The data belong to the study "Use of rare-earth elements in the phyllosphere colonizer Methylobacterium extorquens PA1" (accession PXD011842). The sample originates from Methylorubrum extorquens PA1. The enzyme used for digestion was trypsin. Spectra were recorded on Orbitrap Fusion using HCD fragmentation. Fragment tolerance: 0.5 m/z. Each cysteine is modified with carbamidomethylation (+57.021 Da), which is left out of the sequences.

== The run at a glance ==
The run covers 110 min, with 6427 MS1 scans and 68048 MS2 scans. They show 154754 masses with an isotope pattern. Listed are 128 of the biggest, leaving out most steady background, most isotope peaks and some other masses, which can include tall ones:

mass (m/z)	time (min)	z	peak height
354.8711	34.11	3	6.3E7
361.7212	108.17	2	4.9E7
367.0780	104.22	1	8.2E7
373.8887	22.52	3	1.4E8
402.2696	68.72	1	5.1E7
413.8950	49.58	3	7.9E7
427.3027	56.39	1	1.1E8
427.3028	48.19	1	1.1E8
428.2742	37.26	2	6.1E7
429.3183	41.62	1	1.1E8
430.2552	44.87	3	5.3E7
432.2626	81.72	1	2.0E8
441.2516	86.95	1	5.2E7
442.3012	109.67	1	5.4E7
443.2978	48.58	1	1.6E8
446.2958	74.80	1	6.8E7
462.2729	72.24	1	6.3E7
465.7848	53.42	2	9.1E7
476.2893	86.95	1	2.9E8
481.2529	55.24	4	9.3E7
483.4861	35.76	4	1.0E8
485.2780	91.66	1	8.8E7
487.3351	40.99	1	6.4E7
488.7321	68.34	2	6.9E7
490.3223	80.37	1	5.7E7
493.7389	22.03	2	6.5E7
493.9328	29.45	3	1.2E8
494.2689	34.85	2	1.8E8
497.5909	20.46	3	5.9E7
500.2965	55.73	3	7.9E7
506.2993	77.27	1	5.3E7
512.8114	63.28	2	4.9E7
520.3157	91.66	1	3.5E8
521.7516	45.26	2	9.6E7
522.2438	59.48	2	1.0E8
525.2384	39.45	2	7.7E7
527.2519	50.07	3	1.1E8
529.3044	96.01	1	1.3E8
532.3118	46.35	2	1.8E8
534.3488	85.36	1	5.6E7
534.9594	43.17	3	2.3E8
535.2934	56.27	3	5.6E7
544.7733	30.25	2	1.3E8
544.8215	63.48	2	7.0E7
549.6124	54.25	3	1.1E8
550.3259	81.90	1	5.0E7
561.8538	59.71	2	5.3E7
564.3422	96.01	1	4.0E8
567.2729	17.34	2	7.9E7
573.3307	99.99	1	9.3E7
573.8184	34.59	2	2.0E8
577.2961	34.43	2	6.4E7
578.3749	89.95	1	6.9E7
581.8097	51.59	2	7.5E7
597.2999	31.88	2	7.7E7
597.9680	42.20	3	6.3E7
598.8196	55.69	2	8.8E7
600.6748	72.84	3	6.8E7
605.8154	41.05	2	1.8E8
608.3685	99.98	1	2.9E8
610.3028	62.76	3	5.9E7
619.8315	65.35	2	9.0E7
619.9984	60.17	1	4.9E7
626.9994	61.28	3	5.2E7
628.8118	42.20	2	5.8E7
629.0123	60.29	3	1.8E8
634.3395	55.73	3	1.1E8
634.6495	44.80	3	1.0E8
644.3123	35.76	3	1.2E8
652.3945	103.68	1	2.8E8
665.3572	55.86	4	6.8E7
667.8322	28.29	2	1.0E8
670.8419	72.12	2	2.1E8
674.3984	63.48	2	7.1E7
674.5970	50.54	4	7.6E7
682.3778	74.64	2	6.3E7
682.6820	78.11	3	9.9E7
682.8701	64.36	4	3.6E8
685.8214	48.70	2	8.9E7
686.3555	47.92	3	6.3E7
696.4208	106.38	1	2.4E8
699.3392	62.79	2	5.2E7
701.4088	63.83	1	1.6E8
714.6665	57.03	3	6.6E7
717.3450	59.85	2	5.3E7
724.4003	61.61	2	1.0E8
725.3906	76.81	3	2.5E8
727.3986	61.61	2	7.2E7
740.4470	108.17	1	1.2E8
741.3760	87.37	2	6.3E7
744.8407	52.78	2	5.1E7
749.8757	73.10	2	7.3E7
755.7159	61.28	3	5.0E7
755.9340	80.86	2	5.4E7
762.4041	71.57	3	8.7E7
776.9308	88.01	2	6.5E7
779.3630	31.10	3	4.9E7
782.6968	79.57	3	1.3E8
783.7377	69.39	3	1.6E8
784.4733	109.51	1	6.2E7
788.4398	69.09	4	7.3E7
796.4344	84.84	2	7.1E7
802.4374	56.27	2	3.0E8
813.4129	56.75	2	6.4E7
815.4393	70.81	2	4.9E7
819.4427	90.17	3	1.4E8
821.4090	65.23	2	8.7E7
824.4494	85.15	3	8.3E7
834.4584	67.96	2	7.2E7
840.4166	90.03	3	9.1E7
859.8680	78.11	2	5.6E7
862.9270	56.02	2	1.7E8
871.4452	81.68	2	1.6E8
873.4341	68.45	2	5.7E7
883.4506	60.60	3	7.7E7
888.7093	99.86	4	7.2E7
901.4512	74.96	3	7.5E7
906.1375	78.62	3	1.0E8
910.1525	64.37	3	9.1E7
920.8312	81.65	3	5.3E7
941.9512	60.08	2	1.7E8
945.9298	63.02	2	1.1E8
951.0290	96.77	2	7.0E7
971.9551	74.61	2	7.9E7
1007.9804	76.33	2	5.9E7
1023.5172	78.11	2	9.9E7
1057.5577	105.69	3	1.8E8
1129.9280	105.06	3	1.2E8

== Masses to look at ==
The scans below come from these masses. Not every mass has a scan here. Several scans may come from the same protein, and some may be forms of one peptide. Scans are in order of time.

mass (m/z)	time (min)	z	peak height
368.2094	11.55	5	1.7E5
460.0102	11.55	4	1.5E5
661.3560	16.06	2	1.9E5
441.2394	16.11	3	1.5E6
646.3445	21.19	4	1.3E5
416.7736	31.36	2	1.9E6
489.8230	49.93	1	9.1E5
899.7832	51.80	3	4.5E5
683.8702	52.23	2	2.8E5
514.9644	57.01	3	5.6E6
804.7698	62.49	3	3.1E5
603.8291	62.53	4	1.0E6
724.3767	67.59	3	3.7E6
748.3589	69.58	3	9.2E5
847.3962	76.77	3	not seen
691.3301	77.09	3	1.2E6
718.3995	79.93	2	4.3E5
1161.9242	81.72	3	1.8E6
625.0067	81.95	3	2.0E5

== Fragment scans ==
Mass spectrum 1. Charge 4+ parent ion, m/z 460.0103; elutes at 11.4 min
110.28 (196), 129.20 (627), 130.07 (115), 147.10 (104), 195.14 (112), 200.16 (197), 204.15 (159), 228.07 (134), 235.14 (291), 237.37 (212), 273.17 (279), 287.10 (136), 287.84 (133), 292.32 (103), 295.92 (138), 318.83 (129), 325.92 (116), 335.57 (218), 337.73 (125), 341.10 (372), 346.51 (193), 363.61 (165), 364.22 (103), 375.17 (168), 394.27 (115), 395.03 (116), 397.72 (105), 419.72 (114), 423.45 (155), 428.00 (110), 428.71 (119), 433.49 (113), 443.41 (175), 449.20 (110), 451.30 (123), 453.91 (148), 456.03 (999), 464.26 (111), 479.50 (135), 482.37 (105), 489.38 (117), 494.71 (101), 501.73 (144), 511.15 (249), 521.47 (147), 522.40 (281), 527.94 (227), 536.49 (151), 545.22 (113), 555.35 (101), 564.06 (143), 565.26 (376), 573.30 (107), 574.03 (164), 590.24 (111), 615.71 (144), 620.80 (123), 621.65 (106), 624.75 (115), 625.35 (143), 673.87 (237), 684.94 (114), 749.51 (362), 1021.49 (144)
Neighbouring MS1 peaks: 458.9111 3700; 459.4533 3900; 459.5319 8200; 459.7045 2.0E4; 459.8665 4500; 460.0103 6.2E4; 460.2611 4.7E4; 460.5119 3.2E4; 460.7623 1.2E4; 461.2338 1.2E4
Proposed peptides: {"AVLGIEPNARVEVDLGGK": "fairly high, 90%"}
Source protein: CopP metal-binding protein, putative exported protein (copP, A0A2N9ATU6, Methylorubrum extorquens)
Peak assignments:
y1-H2O	129.20
y1	147.10
y2	204.15
b4	341.10
b9²⁺	433.49
b10²⁺	511.15
y10²⁺	522.40
b6-H2O	565.26
b12²⁺	625.35
b10	1021.49

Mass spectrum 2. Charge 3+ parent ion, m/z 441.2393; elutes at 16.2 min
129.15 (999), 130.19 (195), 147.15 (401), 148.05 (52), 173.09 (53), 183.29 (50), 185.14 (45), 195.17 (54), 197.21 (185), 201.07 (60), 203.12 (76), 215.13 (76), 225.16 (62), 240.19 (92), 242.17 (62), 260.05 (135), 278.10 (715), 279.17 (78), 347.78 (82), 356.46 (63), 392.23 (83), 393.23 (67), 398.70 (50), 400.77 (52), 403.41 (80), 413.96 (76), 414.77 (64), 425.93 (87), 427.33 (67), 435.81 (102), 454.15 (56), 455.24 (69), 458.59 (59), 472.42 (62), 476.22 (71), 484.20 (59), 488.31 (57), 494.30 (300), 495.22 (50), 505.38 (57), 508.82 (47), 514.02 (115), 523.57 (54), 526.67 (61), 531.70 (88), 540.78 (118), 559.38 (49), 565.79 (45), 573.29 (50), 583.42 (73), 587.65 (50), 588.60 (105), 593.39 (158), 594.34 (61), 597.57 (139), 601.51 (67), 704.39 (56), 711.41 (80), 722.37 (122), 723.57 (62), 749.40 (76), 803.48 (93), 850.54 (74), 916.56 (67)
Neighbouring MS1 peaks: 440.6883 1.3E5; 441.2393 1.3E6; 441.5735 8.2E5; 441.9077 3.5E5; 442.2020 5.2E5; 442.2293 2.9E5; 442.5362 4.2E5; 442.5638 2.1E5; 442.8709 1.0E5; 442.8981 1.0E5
Proposed peptides: {"KLTEKEVTDMK": "high, 99%"}
Source protein: Ubiquinol-cytochrome c reductase iron-sulfur subunit (petA, A0A1S1PAB1, Methylorubrum extorquens)
Peak assignments:
y1-H2O	129.15
y1	147.15
y3²⁺	197.21
b2-NH3	225.16
b2	242.17
y2	278.10
y7²⁺	425.93
b4-NH3	455.24
b4	472.42
y4-H2O	476.22
y4	494.30
y4 M+1	495.22
b9-H2O²⁺	514.02
y9²⁺	540.78
b5-NH3	583.42
b10²⁺ or y10-H2O²⁺	588.60
y5	593.39
y5 M+1	594.34
y10²⁺	597.57
y6-H2O	704.39
b6-H2O	711.41
y6	722.37
y6 M+1	723.57
y7	850.54

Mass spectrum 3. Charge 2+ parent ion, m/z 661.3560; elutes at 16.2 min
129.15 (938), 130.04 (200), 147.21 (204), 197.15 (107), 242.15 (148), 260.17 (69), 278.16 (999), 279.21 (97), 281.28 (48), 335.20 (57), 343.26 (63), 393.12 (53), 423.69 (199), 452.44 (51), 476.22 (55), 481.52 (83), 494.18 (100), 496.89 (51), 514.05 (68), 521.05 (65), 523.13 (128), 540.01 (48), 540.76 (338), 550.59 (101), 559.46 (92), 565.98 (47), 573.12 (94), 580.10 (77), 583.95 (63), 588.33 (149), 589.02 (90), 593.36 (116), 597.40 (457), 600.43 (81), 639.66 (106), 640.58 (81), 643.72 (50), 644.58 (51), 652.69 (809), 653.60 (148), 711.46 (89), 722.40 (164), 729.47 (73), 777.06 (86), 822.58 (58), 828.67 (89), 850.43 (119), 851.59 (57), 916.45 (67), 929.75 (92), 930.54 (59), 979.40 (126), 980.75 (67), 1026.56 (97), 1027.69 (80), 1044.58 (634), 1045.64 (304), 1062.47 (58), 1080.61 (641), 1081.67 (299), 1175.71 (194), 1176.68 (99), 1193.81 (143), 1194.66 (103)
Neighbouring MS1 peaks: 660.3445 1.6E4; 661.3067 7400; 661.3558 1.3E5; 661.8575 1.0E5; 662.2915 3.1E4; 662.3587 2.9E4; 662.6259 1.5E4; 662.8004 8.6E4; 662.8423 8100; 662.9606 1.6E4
The same neutral mass as scan 2, in a different charge state and at about the same time. Recurring here: that scan's y1, y2, y4, y5, y6, y7, y9²⁺ and y10²⁺.
Proposed peptides: {"KLTEKEVTDMK": "high, 99%"}
Source protein: Ubiquinol-cytochrome c reductase iron-sulfur subunit (petA, A0A1S1PAB1, Methylorubrum extorquens)
Peak assignments:
y1-H2O	129.15
y1	147.21
b2	242.15
y2-H2O	260.17
y2	278.16
b3	343.26
y3	393.12
y4-H2O	476.22
y4	494.18
y9²⁺	540.76
b10²⁺ or y10-H2O²⁺	588.33
y5	593.36
y10²⁺	597.40
b5	600.43
parent-H2O²⁺	652.69
b6-H2O	711.46
y6	722.40
b6	729.47
b7	828.67
y7	850.43
y7 M+1	851.59
y8	979.40
b9-H2O	1026.56
b9-H2O M+1	1027.69
b9	1044.58
b9 M+1	1045.64
y9-H2O	1062.47
y9	1080.61
y9 M+1	1081.67
b10	1175.71
y10	1193.81
y10 M+1	1194.66

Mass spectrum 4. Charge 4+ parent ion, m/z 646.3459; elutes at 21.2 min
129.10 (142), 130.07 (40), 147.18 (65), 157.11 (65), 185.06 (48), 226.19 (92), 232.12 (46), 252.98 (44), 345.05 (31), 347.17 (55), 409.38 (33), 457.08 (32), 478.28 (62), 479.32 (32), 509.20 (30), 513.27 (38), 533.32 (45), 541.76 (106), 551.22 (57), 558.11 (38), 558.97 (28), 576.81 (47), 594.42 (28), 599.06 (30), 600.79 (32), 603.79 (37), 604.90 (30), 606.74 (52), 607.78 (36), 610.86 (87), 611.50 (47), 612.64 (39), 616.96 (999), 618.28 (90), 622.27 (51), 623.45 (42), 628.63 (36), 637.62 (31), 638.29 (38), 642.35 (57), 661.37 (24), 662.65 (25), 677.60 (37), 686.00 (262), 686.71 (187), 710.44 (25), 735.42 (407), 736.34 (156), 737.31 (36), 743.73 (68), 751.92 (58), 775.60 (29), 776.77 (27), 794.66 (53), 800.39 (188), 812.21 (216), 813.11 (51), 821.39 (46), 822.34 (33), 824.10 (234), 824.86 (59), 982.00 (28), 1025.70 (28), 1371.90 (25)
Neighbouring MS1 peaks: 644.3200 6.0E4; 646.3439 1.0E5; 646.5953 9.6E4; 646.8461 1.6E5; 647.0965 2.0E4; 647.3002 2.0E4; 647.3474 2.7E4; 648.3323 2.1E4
Proposed peptides: unidentified

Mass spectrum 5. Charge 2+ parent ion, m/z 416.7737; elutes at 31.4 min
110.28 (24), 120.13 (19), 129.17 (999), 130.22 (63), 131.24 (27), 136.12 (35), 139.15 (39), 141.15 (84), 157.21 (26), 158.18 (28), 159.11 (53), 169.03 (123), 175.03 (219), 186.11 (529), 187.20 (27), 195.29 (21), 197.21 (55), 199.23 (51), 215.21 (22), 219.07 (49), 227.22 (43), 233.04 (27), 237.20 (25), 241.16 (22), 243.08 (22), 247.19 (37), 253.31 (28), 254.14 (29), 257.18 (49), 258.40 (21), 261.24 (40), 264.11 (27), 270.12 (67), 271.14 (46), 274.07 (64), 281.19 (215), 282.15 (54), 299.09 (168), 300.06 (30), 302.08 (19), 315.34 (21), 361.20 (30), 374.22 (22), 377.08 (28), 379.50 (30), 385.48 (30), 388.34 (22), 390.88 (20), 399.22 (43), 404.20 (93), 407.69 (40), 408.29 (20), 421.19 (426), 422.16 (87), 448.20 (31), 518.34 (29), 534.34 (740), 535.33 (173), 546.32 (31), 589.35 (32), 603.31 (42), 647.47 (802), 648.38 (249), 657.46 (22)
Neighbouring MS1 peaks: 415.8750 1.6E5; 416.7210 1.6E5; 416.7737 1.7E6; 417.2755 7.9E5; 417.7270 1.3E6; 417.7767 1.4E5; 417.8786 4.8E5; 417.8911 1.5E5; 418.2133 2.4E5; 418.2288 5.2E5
Proposed peptides: {"GKLIFVR": "high, 99%"}
Source protein: Ubiquinol-cytochrome c reductase iron-sulfur subunit (petA, A0A1S1PAB1, Methylorubrum extorquens)
Peak assignments:
immonium F	120.13
b2-NH3	169.03
y1	175.03
b2	186.11
y2	274.07
b3-H2O	281.19
b3	299.09
y3-NH3	404.20
y3	421.19
y3 M+1	422.16
y4	534.34
y4 M+1	535.33
y5	647.47
y5 M+1	648.38

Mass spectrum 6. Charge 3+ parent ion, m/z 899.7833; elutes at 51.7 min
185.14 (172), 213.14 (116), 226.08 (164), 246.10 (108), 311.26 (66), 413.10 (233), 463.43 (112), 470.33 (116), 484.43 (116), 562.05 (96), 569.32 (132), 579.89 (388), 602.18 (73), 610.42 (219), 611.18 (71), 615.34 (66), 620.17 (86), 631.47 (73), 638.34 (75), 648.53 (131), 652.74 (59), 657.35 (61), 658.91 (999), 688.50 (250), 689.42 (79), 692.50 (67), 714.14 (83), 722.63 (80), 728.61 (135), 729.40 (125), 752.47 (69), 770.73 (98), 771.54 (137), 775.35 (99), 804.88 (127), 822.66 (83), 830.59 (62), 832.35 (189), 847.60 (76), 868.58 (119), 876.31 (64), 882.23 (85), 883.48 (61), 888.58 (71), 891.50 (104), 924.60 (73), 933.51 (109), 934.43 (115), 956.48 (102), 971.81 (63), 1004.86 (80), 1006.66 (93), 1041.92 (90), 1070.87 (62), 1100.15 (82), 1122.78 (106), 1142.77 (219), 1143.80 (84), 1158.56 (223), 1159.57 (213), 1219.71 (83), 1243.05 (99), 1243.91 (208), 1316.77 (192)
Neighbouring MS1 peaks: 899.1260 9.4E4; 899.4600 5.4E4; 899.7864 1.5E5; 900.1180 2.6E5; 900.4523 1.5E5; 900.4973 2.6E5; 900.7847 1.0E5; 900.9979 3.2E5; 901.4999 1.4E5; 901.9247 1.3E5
Proposed peptides: {"IRESELPVNVTTAEPQTGSPETDAR": "high, 99%"}
Source protein: Transglutaminase family protein (KEC54_18775, A0AAX3WAT2, Methylorubrum extorquens)
Peak assignments:
y2	246.10
b10²⁺	569.32
y11²⁺	579.89
b5	615.34
b11²⁺	620.17
y6	688.50
y6 M+1	689.42
b6	728.61
b14²⁺	770.73
y7	775.35
y16²⁺	830.59
y8	832.35
b8	924.60
y9	933.51
y20²⁺	1041.92
y11	1158.56

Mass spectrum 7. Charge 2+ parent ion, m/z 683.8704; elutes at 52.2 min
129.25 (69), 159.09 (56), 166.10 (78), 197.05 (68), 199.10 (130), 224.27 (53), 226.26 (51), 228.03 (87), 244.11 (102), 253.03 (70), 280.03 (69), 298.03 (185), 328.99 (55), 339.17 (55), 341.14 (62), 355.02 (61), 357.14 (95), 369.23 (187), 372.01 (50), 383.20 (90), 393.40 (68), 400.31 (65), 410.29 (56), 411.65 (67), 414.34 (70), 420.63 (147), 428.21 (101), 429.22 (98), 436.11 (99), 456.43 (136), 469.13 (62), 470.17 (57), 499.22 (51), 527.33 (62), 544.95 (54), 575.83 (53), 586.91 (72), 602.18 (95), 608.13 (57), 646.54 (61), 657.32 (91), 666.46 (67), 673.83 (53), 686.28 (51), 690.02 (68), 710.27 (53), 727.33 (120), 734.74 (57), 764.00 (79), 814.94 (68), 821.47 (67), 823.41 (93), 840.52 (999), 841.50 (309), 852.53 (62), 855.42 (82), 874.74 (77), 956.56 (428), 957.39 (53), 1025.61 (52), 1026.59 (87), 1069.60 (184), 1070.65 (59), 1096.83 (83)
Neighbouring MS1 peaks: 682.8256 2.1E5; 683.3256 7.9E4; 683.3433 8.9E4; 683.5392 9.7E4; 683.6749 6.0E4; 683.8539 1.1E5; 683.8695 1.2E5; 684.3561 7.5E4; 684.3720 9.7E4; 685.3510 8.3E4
Proposed peptides: none found

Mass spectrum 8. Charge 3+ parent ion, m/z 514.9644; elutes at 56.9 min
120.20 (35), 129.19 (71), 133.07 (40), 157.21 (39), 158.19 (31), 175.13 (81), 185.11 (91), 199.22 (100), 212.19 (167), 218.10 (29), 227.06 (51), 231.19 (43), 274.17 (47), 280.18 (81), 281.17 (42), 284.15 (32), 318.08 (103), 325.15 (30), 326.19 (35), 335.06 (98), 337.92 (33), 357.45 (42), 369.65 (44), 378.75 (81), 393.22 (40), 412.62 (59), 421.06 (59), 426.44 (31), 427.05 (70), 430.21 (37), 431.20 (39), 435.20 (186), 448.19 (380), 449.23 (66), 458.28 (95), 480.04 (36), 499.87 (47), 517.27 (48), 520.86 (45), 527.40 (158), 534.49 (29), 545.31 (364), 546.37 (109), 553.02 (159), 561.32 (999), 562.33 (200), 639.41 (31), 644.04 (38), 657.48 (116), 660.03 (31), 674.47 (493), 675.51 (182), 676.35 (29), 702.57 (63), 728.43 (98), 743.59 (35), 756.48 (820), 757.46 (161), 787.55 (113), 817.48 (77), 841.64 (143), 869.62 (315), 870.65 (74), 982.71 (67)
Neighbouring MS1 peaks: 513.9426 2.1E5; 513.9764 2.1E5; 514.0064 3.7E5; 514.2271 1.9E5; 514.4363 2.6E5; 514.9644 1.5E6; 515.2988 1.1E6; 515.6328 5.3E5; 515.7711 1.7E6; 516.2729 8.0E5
Proposed peptides: unknown

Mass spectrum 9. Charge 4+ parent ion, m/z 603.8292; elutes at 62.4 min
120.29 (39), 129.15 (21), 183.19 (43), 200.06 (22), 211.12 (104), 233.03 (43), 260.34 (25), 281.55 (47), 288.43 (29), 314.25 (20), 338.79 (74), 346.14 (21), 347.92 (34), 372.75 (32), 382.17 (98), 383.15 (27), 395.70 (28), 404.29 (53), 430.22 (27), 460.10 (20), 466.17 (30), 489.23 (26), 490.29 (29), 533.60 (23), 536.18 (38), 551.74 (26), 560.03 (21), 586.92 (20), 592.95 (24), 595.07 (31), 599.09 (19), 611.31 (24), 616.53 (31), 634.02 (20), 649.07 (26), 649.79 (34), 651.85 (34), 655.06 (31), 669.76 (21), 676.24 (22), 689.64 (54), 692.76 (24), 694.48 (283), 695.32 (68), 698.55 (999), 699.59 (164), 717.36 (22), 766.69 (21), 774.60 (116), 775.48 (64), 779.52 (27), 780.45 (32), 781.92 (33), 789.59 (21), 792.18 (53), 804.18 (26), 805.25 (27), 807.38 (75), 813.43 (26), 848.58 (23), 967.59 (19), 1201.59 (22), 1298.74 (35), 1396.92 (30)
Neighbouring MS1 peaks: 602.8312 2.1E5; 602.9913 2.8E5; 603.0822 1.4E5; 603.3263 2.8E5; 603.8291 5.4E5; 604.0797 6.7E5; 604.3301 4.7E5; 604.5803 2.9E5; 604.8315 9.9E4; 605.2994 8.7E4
Proposed peptides: {"RGPAPTNLPIPPYAFESDTKIK": "high, 99%"}
Source protein: Ubiquinol-cytochrome c reductase iron-sulfur subunit (petA, A0A1S1PAB1, Methylorubrum extorquens)
Peak assignments:
y2	260.34
b4	382.17
b4 M+1	383.15
b8²⁺	404.29
y4	489.23
y11²⁺	649.79
b7	694.48
b7 M+1	695.32
y12²⁺	698.55
b8	807.38
y8	967.59
y10	1201.59
y11	1298.74

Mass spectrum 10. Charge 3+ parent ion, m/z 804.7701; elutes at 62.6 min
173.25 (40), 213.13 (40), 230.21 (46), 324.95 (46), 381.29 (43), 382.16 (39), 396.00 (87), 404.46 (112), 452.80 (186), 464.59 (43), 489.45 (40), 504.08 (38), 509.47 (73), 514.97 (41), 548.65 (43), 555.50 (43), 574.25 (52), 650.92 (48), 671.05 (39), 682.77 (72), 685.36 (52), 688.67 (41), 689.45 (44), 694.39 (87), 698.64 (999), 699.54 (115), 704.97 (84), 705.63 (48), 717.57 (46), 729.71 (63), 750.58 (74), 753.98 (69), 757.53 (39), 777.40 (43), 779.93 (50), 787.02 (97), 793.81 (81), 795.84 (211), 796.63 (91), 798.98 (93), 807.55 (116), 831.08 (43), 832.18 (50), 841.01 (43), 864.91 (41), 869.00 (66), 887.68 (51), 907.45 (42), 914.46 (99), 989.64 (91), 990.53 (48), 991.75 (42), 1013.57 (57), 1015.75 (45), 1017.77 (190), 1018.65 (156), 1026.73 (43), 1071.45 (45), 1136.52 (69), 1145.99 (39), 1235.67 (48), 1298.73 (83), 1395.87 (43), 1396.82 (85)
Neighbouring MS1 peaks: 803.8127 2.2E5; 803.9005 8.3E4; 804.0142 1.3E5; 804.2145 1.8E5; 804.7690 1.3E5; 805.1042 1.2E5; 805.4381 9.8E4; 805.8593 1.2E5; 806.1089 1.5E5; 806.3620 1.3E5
The same neutral mass as scan 9, in a different charge state and at about the same time. Shared peaks include scan 9's b7, b8, b8²⁺, y4, y11 and y12²⁺.
Proposed peptides: {"RGPAPTNLPIPPYAFESDTKIK": "fairly high, 90%"}
Source protein: Ubiquinol-cytochrome c reductase iron-sulfur subunit (petA, A0A1S1PAB1, Methylorubrum extorquens)
Peak assignments:
b8²⁺	404.46
b9²⁺	452.80
y4	489.45
b10²⁺	509.47
b7	694.39
y12²⁺	698.64
parent-H2O³⁺	798.98
b8	807.55
a10	989.64
b10	1017.77
b10 M+1	1018.65
y11	1298.73
y12	1395.87

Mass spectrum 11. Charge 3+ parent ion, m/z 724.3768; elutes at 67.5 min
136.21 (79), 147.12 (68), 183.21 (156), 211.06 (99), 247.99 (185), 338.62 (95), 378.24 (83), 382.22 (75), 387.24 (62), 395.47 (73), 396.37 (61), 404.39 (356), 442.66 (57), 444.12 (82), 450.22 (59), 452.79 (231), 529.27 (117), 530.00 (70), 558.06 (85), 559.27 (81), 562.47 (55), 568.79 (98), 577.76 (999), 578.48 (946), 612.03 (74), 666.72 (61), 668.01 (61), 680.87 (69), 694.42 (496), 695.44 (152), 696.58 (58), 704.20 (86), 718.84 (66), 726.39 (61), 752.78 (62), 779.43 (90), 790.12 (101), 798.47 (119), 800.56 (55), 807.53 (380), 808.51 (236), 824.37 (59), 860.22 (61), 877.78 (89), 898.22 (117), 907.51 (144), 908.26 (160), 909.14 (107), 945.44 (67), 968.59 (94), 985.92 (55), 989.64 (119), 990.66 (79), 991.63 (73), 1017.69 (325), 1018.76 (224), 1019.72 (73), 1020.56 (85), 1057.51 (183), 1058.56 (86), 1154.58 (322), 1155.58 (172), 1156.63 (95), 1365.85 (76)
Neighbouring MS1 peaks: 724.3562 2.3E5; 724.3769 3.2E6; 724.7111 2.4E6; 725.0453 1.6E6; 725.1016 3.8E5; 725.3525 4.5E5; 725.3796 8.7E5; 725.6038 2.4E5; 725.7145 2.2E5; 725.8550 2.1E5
Against scan 9, this peptide measures about 241.18 Da lighter. Recurring here: that scan's b4, b7, b8 and b8²⁺. Shifted by that mass, divided by the ion's charge: that scan's y8 to 726.39 (y6 here), y11 to 1057.51 (y9 here), y11²⁺ to 529.27 (y9²⁺ here), y12²⁺ to 577.76 (y10²⁺ here).
Proposed peptides: {"RGPAPTNLPIPPYAFESDTK": "high, 99%"}
Source protein: Ubiquinol-cytochrome c reductase iron-sulfur subunit (petA, A0A1S1PAB1, Methylorubrum extorquens)
Peak assignments:
immonium Y	136.21
y1	147.12
b4	382.22
b8²⁺	404.39
y4	450.22
b9²⁺	452.79
y9²⁺	529.27
b11²⁺	558.06
y10-H2O²⁺	568.79
y10²⁺	577.76
b7	694.42
b7 M+1	695.44
y6	726.39
y7-H2O	779.43
b8	807.53
b8 M+1	808.51
b10	1017.69
b10 M+1	1018.76
y9	1057.51
y9 M+1	1058.56
y10	1154.58
y10 M+1	1155.58

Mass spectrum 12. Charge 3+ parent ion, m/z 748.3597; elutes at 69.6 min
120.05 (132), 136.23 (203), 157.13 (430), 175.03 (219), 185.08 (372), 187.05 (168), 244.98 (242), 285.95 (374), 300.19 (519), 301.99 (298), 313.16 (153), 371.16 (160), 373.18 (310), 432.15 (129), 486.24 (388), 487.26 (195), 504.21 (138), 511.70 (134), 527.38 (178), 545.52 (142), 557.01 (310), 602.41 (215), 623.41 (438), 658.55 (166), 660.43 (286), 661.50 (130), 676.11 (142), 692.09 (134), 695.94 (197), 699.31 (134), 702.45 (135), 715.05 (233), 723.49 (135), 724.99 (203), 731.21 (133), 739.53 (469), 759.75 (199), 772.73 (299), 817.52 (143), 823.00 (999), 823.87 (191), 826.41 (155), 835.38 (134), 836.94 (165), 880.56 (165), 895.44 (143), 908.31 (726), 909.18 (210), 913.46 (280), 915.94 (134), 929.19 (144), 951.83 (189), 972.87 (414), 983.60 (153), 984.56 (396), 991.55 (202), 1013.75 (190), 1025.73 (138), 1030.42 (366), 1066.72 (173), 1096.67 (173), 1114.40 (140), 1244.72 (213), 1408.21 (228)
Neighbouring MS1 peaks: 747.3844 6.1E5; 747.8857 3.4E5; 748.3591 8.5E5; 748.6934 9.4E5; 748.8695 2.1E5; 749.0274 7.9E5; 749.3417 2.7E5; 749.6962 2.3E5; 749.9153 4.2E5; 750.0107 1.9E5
Proposed peptides: {"LADEGITDLAMEASSHGIEQR": "high, 99%"}
Source protein: UDP-N-acetylmuramoyl-L-alanyl-D-glutamate--2,6-diaminopimelate ligase (murE, A0AAX3WGY6, Methylorubrum extorquens)
Peak assignments:
a2 or y1-H2O	157.13
y1	175.03
b2	185.08
b3	300.19
y5²⁺	301.99
y3	432.15
b5	486.24
y4-H2O	527.38
b11-H2O²⁺ or y10²⁺	557.01
y5	602.41
y12²⁺	658.55
y13²⁺	715.05
y6	739.53
y14²⁺	772.73
y15²⁺	823.00
y7	826.41
y8-H2O	895.44
y17²⁺	908.31
y8	913.46
y18²⁺	972.87
y9	984.56
y19²⁺	1030.42
y11	1244.72

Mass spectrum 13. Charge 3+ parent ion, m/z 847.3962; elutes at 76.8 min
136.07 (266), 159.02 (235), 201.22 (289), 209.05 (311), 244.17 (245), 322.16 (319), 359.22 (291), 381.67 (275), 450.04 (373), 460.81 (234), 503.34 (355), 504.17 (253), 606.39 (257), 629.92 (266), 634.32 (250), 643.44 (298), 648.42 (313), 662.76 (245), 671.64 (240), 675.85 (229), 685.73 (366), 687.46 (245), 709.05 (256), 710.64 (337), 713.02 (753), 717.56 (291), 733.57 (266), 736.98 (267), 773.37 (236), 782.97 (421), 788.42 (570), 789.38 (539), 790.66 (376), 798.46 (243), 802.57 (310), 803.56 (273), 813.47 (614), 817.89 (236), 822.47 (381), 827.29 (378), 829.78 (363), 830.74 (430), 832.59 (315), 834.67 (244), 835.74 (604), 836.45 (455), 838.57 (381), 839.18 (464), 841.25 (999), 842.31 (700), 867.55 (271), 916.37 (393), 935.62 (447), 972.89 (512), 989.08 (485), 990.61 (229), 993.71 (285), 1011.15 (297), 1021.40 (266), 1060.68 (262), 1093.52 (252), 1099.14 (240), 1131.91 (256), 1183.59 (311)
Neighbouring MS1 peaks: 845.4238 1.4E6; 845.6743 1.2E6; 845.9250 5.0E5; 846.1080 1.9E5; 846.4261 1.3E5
Proposed peptides: {"GGGFGGGGFRGGGFGGGFRGGGFSGGGFR": "low, 60%", "another sequence or form": "low, 40%"}
Source protein: Uncharacterized protein (Mchl_1290, B7KQX0, Methylorubrum extorquens), if the peptide is right
Peak assignments:
y2	322.16
y13²⁺	629.92
y26³⁺	790.66
y9	841.25
y9 M+1	842.31
b13	1021.40
b28²⁺	1183.59

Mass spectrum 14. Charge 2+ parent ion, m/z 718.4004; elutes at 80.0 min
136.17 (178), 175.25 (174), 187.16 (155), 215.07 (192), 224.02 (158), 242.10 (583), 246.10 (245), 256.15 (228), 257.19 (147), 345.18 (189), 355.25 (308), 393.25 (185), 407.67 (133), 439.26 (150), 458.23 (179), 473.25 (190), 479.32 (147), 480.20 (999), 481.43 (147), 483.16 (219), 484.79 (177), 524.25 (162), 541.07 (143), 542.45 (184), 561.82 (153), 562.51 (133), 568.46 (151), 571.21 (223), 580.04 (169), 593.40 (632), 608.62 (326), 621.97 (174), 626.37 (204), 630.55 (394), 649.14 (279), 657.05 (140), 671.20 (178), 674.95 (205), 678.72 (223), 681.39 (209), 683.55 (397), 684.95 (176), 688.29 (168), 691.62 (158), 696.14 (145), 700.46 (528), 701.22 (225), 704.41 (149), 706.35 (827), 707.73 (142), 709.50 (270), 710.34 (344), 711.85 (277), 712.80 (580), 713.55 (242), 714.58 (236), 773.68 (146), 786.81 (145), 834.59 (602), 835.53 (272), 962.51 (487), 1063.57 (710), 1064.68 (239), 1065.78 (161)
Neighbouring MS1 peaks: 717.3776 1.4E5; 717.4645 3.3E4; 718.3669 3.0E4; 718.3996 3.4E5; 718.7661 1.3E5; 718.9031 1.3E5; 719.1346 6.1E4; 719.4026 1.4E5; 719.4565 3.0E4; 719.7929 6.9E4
Proposed peptides: {"ASTLTQQLLSFAR": "high, 99%"}
Source protein: histidine kinase (KEC54_17380, A0AAX3WBG0, Methylorubrum extorquens)
Peak assignments:
b3-H2O	242.10
y2	246.10
a4	345.18
b4-H2O	355.25
y3	393.25
y4	480.20
y5	593.40
y6	706.35
parent-H2O²⁺	709.50
parent-NH3²⁺	710.34
y7	834.59
y7 M+1	835.53
y8	962.51
y9	1063.57
y9 M+1	1064.68

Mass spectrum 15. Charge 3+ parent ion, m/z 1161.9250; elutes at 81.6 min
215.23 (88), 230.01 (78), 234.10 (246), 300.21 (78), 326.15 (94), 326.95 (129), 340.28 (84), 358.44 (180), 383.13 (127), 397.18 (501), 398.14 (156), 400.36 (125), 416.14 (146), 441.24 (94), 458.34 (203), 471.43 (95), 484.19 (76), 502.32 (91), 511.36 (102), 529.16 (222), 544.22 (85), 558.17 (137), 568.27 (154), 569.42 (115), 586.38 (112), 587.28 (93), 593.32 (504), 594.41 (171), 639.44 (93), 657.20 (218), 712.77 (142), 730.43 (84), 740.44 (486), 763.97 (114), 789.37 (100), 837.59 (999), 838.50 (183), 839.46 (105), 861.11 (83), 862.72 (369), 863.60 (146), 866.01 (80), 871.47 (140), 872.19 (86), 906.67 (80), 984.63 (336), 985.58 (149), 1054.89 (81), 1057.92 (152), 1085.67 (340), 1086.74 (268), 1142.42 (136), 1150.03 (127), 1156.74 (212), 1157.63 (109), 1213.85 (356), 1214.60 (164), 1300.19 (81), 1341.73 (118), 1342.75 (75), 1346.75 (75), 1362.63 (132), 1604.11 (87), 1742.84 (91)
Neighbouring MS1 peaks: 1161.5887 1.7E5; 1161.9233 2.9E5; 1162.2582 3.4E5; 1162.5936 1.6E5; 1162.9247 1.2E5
Proposed peptides: no peptide assigned

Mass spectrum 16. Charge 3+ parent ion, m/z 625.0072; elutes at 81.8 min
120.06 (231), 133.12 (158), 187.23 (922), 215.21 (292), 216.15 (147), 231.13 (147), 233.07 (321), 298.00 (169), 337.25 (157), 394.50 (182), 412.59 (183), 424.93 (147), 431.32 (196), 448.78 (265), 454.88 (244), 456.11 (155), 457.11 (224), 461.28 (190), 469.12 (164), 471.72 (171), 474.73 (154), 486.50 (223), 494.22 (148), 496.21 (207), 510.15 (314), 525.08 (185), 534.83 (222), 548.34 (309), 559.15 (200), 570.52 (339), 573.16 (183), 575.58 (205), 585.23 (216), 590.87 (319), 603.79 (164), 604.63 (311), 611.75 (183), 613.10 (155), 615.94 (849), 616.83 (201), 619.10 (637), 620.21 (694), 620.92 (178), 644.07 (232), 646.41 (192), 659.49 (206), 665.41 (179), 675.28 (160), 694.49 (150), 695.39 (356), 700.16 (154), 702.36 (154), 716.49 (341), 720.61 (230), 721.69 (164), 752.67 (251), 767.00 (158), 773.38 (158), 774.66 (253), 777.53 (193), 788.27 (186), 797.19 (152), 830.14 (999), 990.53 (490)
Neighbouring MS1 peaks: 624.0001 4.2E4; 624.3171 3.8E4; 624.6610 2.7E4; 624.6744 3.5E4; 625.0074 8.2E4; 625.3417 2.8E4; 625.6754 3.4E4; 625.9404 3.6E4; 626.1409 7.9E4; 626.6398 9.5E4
Proposed peptides: {"TLNLNDLVSETKELAGR": "fairly high, 90%"}
Source protein: histidine kinase (KEC54_17380, A0AAX3WBG0, Methylorubrum extorquens)
Peak assignments:
a2	187.23
b2	215.21
y9²⁺	496.21
parent-H2O³⁺	619.10
y12²⁺	659.49
y13²⁺	716.49
b13-H2O²⁺	720.61
y14²⁺	773.38
y7	774.66
y15²⁺	830.14
y9	990.53

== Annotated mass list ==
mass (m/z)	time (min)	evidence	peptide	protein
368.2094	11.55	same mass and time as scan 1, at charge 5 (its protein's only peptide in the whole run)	AVLGIEPNARVEVDLGGK	copP (rests on one peptide)
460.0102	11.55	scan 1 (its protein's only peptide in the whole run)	AVLGIEPNARVEVDLGGK	copP (rests on one peptide)
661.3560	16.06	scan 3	KLTEKEVTDMK	petA
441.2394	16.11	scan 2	KLTEKEVTDMK	petA
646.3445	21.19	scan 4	unknown	-
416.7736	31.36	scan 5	GKLIFVR	petA
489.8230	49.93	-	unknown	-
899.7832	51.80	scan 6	IRESELPVNVTTAEPQTGSPETDAR	Transglutaminase family protein (A0AAX3WAT2)
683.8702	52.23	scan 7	unknown	-
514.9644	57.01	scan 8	unknown	-
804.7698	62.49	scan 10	RGPAPTNLPIPPYAFESDTKIK	petA
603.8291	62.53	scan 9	RGPAPTNLPIPPYAFESDTKIK	petA
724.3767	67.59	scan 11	RGPAPTNLPIPPYAFESDTK	petA
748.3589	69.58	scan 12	LADEGITDLAMEASSHGIEQR	murE
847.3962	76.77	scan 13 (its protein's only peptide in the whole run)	GGGFGGGGFRGGGFGGGFRGGGFSGGGFR (uncertain)	Uncharacterized protein (B7KQX0), if the peptide is right (rests on one peptide)
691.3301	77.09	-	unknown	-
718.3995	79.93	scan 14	ASTLTQQLLSFAR	histidine kinase (A0AAX3WBG0)
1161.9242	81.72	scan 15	unknown	-
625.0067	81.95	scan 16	TLNLNDLVSETKELAGR	histidine kinase (A0AAX3WBG0)

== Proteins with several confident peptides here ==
- Scans 2, 3, 5, 9, 10 and 11: 4 peptides of Ubiquinol-cytochrome c reductase iron-sulfur subunit (petA, A0A1S1PAB1, Methylorubrum extorquens). These scans cover residues 69-86 and 151-172 of its 182 residues.
- Scans 14 and 16: 2 peptides of histidine kinase (KEC54_17380, A0AAX3WBG0, Methylorubrum extorquens). These scans cover residues 216-228 and 236-252 of its 533 residues.